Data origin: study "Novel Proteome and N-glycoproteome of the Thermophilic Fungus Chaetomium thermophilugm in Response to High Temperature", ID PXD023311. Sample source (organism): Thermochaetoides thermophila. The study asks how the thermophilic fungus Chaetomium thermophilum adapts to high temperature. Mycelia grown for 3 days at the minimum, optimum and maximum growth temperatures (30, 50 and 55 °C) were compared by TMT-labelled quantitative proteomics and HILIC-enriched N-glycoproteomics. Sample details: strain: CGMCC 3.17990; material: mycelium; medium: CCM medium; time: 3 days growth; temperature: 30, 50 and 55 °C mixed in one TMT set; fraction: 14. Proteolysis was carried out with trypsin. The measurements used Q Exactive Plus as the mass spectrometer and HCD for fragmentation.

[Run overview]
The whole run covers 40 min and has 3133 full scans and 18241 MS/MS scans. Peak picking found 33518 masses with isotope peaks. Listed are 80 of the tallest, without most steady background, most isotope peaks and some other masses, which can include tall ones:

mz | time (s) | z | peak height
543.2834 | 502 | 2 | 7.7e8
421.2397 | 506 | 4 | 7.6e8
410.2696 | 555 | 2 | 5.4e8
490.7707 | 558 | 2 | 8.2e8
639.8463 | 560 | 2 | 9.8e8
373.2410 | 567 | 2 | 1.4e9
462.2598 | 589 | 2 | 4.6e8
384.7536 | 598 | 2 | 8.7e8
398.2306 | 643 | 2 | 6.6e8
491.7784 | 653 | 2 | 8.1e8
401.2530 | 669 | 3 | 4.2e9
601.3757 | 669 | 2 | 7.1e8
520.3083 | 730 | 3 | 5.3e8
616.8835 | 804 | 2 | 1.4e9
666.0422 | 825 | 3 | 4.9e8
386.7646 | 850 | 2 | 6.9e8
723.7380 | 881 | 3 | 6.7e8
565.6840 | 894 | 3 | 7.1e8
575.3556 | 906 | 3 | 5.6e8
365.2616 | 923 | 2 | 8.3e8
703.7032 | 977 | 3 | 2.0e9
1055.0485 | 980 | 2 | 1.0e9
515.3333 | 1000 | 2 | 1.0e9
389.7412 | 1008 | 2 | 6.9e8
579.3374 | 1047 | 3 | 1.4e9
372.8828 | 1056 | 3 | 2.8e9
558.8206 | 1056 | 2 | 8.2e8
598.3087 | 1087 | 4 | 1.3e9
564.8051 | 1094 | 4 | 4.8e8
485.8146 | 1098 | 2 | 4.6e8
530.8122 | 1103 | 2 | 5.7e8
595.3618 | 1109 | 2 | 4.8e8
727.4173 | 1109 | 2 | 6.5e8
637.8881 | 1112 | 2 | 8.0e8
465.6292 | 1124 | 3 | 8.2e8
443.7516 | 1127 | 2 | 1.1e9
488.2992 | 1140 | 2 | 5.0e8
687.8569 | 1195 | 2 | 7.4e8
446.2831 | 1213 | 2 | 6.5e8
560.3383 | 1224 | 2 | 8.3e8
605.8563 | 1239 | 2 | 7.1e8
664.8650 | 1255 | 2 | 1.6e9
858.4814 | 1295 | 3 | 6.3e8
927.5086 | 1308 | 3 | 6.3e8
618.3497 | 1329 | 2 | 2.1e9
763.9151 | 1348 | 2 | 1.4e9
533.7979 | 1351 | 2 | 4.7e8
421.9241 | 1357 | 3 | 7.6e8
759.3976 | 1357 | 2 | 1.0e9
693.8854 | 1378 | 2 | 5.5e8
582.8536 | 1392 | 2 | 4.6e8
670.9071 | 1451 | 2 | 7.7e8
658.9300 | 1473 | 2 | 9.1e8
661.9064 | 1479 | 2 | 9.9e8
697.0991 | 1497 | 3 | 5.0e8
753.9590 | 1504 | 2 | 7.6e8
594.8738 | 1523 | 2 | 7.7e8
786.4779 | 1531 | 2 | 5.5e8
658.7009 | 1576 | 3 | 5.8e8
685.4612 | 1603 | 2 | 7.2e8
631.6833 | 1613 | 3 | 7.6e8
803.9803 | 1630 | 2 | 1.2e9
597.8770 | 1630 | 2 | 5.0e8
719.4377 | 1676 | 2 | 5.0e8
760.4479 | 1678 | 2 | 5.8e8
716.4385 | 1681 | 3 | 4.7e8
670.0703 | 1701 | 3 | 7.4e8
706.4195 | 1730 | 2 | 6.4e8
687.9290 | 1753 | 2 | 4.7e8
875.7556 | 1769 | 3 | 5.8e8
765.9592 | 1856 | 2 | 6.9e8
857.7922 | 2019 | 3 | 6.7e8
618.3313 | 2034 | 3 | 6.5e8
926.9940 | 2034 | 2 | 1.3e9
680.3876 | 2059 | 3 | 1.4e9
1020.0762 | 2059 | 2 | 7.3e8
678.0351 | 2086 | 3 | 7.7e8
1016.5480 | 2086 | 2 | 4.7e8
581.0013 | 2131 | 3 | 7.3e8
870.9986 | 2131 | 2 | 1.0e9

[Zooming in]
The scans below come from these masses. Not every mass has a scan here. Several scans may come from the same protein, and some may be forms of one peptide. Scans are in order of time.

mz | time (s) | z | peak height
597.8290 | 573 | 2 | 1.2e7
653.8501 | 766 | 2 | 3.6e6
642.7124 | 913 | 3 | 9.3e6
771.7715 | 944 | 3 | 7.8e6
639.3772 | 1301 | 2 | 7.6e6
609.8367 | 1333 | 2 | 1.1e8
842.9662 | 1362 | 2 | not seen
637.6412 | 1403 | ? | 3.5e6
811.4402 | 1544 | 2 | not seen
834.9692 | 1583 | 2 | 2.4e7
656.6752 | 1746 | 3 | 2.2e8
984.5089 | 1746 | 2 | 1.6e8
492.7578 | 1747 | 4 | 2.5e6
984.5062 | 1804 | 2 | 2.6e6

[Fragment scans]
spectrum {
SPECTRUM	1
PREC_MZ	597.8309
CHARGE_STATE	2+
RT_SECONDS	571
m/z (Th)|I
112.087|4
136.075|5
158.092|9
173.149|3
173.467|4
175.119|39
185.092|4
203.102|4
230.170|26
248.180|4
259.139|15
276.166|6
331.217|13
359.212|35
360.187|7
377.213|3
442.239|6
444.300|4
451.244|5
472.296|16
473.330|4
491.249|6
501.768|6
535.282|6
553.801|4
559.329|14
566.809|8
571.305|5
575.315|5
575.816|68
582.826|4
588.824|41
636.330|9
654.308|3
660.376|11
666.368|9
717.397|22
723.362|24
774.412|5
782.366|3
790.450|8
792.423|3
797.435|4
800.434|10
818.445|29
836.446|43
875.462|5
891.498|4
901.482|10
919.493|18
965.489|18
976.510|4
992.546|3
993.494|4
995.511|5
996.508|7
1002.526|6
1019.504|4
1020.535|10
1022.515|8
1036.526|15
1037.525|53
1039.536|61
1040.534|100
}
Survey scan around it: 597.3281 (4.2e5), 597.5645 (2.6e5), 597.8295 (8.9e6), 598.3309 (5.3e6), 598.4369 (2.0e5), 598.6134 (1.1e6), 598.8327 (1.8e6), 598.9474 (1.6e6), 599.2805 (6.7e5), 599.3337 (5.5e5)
Peptide call: [+229.1629]-ELSTGTTTR [99%]
From: Putative guanine nucleotide-binding protein (CTHT_0047160, G0S9U0, Chaetomium thermophilum)
Peak identities: 175.12 [y1], 276.17 [y2], 377.21 [y3], 535.28 [y5], 636.33 [y6], 723.36 [y7], 836.45 [y8], 359.21 [b1], 472.30 [b2], 559.33 [b3], 660.38 [b4], 717.40 [b5], 818.45 [b6], 919.49 [b7], 1020.54 [b8], 158.09 [y1-NH3], 259.14 [y2-NH3], 360.19 [y3-NH3], 800.43 [b6-H2O], 901.48 [b7-H2O], 1002.53 [b8-H2O], 331.22 [a1], 444.30 [a2], 790.45 [a6], 891.50 [a7], 992.55 [a8], 588.82 [prec-H2O^2], 185.09 [int. TT-H2O], 203.10 [int. TT], 112.09 [R-NH3 immonium], 230.17 [whole tag]

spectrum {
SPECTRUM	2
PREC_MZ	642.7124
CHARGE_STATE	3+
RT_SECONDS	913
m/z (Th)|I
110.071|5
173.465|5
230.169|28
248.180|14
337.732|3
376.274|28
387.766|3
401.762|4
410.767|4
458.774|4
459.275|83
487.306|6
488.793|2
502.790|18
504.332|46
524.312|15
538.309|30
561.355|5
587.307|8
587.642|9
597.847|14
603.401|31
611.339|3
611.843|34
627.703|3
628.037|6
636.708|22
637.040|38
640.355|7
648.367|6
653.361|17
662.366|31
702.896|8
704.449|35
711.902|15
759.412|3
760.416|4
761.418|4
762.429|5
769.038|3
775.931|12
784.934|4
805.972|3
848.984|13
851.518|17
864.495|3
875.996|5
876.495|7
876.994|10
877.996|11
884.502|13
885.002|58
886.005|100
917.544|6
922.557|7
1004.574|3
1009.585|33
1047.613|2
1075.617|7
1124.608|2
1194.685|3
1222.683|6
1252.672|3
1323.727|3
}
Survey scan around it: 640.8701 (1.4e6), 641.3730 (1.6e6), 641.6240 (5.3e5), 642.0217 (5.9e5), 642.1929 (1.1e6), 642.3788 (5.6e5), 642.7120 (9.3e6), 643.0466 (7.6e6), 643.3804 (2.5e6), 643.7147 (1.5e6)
Peptide call: [+229.1629]-SK[+229.1629]QDSAFTVQK[+229.1629] [99%]
From: tRNA pseudouridine synthase 1 (CTHT_0021520, G0S3J9, Chaetomium thermophilum)
Peak identities: 376.27 [y1], 504.33 [y2], 603.40 [y3], 704.45 [y4], 851.52 [y5], 922.56 [y6], 1009.59 [y7], 1124.61 [y8], 1252.67 [y9], 337.73 [b2^2], 401.76 [b3^2], 917.54 [b4], 459.28 [b4^2], 1004.57 [b5], 502.79 [b5^2], 1075.62 [b6], 538.31 [b6^2], 1222.68 [b7], 611.84 [b7^2], 1323.73 [b8], 662.37 [b8^2], 711.90 [b9^2], 775.93 [b10^2], 487.31 [y2-NH3], 653.36 [b8-H2O^2], 702.90 [b9-H2O^2], 1047.61 [a6], 1194.69 [a7], 636.71 [prec-H2O^3], 637.04 [prec-NH3^3], 230.17 [whole tag]

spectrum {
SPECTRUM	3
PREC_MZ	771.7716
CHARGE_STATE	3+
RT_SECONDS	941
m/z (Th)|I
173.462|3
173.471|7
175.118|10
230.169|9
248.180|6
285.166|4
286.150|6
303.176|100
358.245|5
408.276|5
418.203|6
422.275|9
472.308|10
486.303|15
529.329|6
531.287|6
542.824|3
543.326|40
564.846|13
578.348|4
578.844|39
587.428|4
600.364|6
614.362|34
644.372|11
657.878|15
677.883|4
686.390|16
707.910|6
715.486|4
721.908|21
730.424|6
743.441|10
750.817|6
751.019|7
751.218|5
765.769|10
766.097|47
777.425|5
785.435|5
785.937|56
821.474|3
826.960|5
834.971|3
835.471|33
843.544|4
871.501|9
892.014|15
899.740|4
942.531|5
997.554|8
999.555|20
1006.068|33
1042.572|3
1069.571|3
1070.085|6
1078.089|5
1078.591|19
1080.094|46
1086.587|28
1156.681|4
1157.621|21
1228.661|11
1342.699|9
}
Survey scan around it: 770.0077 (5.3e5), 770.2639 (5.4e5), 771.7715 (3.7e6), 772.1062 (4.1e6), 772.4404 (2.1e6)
Peptide call: [+229.1629]-K[+229.1629]QQQNAASGAQVILDQR [99%]
From: tRNA pseudouridine(55) synthase (CTHT_0062270, G0SE35, Chaetomium thermophilum)
Peak identities: 175.12 [y1], 303.18 [y2], 418.20 [y3], 531.29 [y4], 644.37 [y5], 743.44 [y6], 871.50 [y7], 942.53 [y8], 999.56 [y9], 1086.59 [y10], 1157.62 [y11], 1228.66 [y12], 1342.70 [y13], 587.43 [b1], 715.49 [b2], 358.25 [b2^2], 843.54 [b3], 422.28 [b3^2], 486.30 [b4^2], 543.33 [b5^2], 1156.68 [b6], 578.84 [b6^2], 614.36 [b7^2], 657.88 [b8^2], 686.39 [b9^2], 721.91 [b10^2], 785.94 [b11^2], 835.47 [b12^2], 892.01 [b13^2], 1006.07 [b15^2], 285.17 [y2-H2O], 286.15 [y2-NH3], 777.43 [b11-NH3^2], 826.96 [b12-NH3^2], 997.55 [b15-NH3^2], 765.77 [prec-H2O^3], 766.10 [prec-NH3^3], 230.17 [whole tag]

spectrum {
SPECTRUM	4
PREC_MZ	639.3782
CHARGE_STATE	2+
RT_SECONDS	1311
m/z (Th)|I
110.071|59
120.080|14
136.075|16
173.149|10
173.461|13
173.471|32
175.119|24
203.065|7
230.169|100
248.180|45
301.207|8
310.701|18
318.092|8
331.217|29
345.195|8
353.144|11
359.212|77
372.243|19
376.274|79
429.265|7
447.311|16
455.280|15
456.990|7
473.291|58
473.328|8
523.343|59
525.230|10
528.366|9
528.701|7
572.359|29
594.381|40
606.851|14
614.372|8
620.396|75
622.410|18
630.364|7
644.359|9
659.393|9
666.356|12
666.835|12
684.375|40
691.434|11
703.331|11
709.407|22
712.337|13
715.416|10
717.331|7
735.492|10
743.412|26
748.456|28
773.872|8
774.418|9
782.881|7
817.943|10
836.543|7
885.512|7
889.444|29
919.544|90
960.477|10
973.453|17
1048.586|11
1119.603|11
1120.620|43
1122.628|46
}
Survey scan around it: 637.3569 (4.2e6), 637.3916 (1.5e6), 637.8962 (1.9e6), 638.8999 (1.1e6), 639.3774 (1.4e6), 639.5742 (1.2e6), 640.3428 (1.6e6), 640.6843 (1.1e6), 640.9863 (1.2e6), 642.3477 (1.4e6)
Peptide call: [+229.1629]-EPIDFAK[+229.1629] [99%]
From: tRNA pseudouridine synthase 1 (CTHT_0021520, G0S3J9, Chaetomium thermophilum)
Peak identities: 376.27 [y1], 447.31 [y2], 594.38 [y3], 709.41 [y4], 919.54 [y6], 359.21 [b1], 684.38 [b4], 331.22 [a1], 120.08 [F immonium], 230.17 [whole tag]

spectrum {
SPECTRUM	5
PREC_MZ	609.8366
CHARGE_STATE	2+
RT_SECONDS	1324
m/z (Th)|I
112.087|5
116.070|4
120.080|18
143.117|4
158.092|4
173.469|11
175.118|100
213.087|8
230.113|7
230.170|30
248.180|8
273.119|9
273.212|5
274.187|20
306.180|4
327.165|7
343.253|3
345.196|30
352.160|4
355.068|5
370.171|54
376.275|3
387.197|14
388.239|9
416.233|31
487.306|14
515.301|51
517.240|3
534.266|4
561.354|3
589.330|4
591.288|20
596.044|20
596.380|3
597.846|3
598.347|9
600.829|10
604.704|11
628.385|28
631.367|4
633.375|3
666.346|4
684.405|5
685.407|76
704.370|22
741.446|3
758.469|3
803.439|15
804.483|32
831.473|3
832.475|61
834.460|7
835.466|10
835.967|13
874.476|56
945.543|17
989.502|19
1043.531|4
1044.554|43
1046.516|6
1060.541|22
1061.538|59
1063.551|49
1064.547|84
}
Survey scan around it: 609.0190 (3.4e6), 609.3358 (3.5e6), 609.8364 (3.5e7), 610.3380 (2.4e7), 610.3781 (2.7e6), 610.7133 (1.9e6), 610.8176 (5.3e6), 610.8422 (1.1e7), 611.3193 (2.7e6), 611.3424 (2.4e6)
Peptide call: [+229.1629]-DAVLGFPDR [99%]
From: Cyanate hydratase (cyn1, G0SGF2, Chaetomium thermophilum)
Peak identities: 175.12 [y1], 387.20 [y3], 534.27 [y4], 591.29 [y5], 704.37 [y6], 803.44 [y7], 874.48 [y8], 345.20 [b1], 416.23 [b2], 515.30 [b3], 628.39 [b4], 685.41 [b5], 832.48 [b6], 1044.55 [b8], 158.09 [y1-NH3], 273.12 [y2-NH3], 370.17 [y3-NH3], 517.24 [y4-NH3], 388.24 [a2], 487.31 [a3], 804.48 [a6], 600.83 [prec-H2O^2], 213.09 [int. PD], 112.09 [R-NH3 immonium], 120.08 [F immonium], 230.17 [whole tag]

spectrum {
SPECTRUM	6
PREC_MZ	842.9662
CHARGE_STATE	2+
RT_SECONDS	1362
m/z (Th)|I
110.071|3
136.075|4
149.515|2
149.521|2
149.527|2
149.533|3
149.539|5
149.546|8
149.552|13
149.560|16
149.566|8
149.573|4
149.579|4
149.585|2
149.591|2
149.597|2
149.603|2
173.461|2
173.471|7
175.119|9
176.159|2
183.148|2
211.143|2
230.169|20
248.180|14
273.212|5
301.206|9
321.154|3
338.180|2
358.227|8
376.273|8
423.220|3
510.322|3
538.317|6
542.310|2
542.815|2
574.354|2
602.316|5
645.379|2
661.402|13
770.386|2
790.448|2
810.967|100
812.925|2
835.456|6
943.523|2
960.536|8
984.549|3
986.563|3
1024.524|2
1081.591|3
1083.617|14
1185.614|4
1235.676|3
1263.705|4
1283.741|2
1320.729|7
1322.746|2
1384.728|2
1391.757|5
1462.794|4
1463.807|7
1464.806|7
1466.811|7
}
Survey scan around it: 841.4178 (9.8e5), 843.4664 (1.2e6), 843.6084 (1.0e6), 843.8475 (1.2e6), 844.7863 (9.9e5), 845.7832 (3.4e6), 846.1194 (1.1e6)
Peptide call: [+229.1629]-AGPM[+15.9949]PPVEPLIYR [99%]
From: Cyanate hydratase (cyn1, G0SGF2, Chaetomium thermophilum)
Peak identities: 175.12 [y1], 338.18 [y2], 661.40 [y5], 790.45 [y6], 986.56 [y8], 1083.62 [y9], 542.31 [y9^2], 1384.73 [y12], 301.21 [b1], 358.23 [b2], 602.32 [b4], 1024.52 [b8], 321.15 [y2-NH3], 1263.71 [y11-CH4SO], 1320.73 [y12-CH4SO], 538.32 [b4-CH4SO], 960.54 [b8-CH4SO], 273.21 [a1], 810.97 [prec-CH4SO^2], 423.22 [int. PPVE], 136.08 [Y immonium], 230.17 [whole tag], 542.82 [y9^2 isotope]

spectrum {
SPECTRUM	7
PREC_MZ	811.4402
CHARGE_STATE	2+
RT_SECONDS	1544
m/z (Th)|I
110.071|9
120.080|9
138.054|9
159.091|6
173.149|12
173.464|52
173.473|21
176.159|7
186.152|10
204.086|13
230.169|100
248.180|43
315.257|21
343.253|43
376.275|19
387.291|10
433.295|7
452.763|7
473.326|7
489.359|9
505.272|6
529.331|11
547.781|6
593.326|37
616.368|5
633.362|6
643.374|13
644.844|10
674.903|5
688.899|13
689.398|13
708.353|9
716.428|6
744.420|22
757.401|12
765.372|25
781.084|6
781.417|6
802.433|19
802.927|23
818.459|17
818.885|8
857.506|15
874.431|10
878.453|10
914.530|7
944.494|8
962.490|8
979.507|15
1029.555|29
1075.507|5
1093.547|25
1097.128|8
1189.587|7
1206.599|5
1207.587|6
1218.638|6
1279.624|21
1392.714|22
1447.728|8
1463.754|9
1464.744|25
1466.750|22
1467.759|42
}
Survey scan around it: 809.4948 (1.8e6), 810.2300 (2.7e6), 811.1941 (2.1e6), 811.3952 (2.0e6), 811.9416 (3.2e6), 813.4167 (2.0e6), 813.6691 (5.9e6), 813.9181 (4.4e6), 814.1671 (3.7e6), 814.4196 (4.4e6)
Peptide call: [+229.1629]-LWNTLGD[+57.0215]C[+57.0215]K[+229.1629] [90%]
From: Putative guanine nucleotide-binding protein (CTHT_0047160, G0S9U0, Chaetomium thermophilum)
Peak identities: 376.28 [y1], 708.35 [y3], 765.37 [y4], 878.45 [y5], 979.51 [y6], 1093.55 [y7], 1279.62 [y8], 343.25 [b1], 529.33 [b2], 643.37 [b3], 744.42 [b4], 857.51 [b5], 914.53 [b6], 315.26 [a1], 716.43 [a4], 802.43 [prec-H2O^2], 802.93 [prec-NH3^2], 159.09 [W immonium], 230.17 [whole tag]

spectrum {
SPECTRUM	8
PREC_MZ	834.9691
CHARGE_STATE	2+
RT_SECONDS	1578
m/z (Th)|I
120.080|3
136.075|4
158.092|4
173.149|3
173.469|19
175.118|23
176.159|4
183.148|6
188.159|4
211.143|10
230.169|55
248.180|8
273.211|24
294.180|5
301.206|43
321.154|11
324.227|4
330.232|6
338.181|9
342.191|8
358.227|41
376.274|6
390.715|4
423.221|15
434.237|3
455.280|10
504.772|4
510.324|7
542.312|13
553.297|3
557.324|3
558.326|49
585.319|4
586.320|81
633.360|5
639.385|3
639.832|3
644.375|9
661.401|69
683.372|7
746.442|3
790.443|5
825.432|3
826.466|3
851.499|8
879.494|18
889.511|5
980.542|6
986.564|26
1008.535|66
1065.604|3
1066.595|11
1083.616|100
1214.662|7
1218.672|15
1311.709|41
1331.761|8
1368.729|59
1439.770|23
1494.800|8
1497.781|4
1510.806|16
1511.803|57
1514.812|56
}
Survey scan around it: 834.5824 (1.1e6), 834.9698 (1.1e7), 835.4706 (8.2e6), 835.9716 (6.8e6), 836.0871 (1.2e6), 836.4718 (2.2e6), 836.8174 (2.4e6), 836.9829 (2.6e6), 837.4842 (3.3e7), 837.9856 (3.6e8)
Compared with scan 6, the neutral mass is about 15.99 Da lighter. The peaks in common include that scan's b2, y1, y2, y5, y6, y8, y9 and y9^2. Moved by the same mass: scan 6's b4 to 586.32, b8 to 1008.54, y12 to 1368.73.
Peptide call: [+229.1629]-AGPMPPVEPLIYR [99%]
From: Cyanate hydratase (cyn1, G0SGF2, Chaetomium thermophilum)
Peak identities: 175.12 [y1], 338.18 [y2], 661.40 [y5], 790.44 [y6], 889.51 [y7], 986.56 [y8], 1083.62 [y9], 542.31 [y9^2], 1214.66 [y10], 1311.71 [y11], 1368.73 [y12], 301.21 [b1], 358.23 [b2], 455.28 [b3], 586.32 [b4], 683.37 [b5], 879.49 [b7], 1008.54 [b8], 1218.67 [b10], 1331.76 [b11], 158.09 [y1-NH3], 321.15 [y2-NH3], 434.24 [y3-NH3], 644.38 [y5-NH3], 1065.60 [y9-H2O], 1066.60 [y9-NH3], 273.21 [a1], 330.23 [a2], 558.33 [a4], 851.50 [a7], 980.54 [a8], 183.15 [int. PL-CO], 211.14 [int. PL], 294.18 [int. PPV], 324.23 [int. PLI], 423.22 [int. PPVE], 633.36 [int. PPVEPL], 136.08 [Y immonium], 230.17 [whole tag]

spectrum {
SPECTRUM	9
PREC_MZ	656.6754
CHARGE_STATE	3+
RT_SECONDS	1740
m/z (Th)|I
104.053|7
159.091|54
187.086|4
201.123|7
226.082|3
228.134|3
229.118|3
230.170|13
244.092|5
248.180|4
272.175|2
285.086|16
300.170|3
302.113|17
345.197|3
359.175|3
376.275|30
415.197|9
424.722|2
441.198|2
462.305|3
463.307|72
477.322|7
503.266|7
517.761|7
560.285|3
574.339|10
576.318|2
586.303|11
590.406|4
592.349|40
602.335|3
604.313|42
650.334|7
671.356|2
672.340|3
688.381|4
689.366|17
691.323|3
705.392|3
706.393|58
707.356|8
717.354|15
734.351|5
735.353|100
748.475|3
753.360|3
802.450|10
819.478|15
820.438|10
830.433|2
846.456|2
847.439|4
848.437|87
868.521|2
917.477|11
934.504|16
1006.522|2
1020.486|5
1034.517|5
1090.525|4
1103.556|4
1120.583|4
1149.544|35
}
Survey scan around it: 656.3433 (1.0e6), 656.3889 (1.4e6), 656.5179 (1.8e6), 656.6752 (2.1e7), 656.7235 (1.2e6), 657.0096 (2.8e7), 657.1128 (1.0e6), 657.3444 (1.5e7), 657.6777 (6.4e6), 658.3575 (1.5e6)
Peptide call: [+229.1629]-DGTTMLWDLNESK[+229.1629] [99%]
From: Putative guanine nucleotide-binding protein (CTHT_0047160, G0S9U0, Chaetomium thermophilum)
Peak identities: 376.28 [y1], 463.31 [y2], 592.35 [y3], 706.39 [y4], 819.48 [y5], 934.50 [y6], 1120.58 [y7], 345.20 [b1], 503.27 [b3], 604.31 [b4], 735.35 [b5], 848.44 [b6], 1034.52 [b7], 1149.54 [b8], 574.34 [y3-H2O], 688.38 [y4-H2O], 689.37 [y4-NH3], 802.45 [y5-NH3], 917.48 [y6-NH3], 1103.56 [y7-NH3], 586.30 [b4-H2O], 830.43 [b6-H2O], 576.32 [a4], 707.36 [a5], 820.44 [a6], 1006.52 [a7], 201.12 [int. DL-CO], 226.08 [int. NE-H2O], 228.13 [int. LN], 229.12 [int. DL], 244.09 [int. NE], 272.18 [int. LW-CO], 300.17 [int. LW], 302.11 [int. WD], 415.20 [int. LWD], 104.05 [M immonium], 159.09 [W immonium], 230.17 [whole tag]

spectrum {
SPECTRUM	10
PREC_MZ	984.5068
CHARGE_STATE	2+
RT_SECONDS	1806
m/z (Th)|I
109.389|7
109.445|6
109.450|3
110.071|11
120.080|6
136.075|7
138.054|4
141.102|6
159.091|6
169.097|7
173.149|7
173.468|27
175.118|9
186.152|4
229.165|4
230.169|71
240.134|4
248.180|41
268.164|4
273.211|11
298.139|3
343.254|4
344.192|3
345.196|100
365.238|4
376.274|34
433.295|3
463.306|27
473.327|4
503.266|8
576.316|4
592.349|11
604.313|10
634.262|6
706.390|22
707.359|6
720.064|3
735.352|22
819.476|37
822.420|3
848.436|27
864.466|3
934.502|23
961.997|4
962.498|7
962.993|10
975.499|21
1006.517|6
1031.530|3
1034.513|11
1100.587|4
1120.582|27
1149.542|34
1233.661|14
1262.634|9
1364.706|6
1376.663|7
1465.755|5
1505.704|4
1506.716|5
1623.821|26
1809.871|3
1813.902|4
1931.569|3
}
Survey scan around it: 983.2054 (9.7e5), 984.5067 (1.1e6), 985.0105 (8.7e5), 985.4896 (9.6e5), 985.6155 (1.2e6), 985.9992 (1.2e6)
The same neutral mass as scan 9, in a different charge state. The peaks in common include that scan's b8, y1, y2, y3, y4, y5, y6 and y7.
Peptide call: [+229.1629]-DGTTMLWDLNESK[+229.1629] [99%]
From: Putative guanine nucleotide-binding protein (CTHT_0047160, G0S9U0, Chaetomium thermophilum)
Peak identities: 376.27 [y1], 463.31 [y2], 592.35 [y3], 706.39 [y4], 819.48 [y5], 934.50 [y6], 1120.58 [y7], 1233.66 [y8], 1364.71 [y9], 1465.76 [y10], 1623.82 [y12], 345.20 [b1], 503.27 [b3], 604.31 [b4], 735.35 [b5], 848.44 [b6], 1034.51 [b7], 1149.54 [b8], 1262.63 [b9], 1376.66 [b10], 1505.70 [b11], 576.32 [a4], 707.36 [a5], 1006.52 [a7], 975.50 [prec-H2O^2], 159.09 [W immonium], 230.17 [whole tag], 1506.72 [b11 isotope]

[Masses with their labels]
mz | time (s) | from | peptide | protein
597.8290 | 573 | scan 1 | [+229.1629]-ELSTGTTTR | Putative guanine nucleotide-binding protein (G0S9U0)
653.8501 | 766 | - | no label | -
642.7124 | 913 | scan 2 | [+229.1629]-SK[+229.1629]QDSAFTVQK[+229.1629] | tRNA pseudouridine synthase 1 (G0S3J9)
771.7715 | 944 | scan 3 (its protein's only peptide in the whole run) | [+229.1629]-K[+229.1629]QQQNAASGAQVILDQR | tRNA pseudouridine(55) synthase (G0SE35) (rests on one peptide)
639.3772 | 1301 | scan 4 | [+229.1629]-EPIDFAK[+229.1629] | tRNA pseudouridine synthase 1 (G0S3J9)
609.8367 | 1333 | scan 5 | [+229.1629]-DAVLGFPDR | cyn1
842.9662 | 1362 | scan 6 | [+229.1629]-AGPM[+15.9949]PPVEPLIYR | cyn1
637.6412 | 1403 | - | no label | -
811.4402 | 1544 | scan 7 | [+229.1629]-LWNTLGD[+57.0215]C[+57.0215]K[+229.1629] | Putative guanine nucleotide-binding protein (G0S9U0)
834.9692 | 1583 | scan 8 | [+229.1629]-AGPMPPVEPLIYR | cyn1
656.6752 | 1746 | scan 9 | [+229.1629]-DGTTMLWDLNESK[+229.1629] | Putative guanine nucleotide-binding protein (G0S9U0)
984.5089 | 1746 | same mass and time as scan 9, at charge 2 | [+229.1629]-DGTTMLWDLNESK[+229.1629] | Putative guanine nucleotide-binding protein (G0S9U0)
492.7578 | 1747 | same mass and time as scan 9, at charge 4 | [+229.1629]-DGTTMLWDLNESK[+229.1629] | Putative guanine nucleotide-binding protein (G0S9U0)
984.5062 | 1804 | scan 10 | [+229.1629]-DGTTMLWDLNESK[+229.1629] | Putative guanine nucleotide-binding protein (G0S9U0)

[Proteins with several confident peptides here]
- Scans 1, 7, 9 and 10: 3 peptides of Putative guanine nucleotide-binding protein (CTHT_0047160, G0S9U0, Chaetomium thermophilum). These scans cover residues 91-99, 131-139 and 213-225 of its 316 residues.
- Scans 2 and 4: 2 peptides of tRNA pseudouridine synthase 1 (CTHT_0021520, G0S3J9, Chaetomium thermophilum). These scans cover residues 392-402 and 569-575 of its 658 residues.
- Scans 5, 6 and 8: 2 peptides of Cyanate hydratase (cyn1, G0SGF2, Chaetomium thermophilum). These scans cover residues 83-91 and 94-106 of its 166 residues.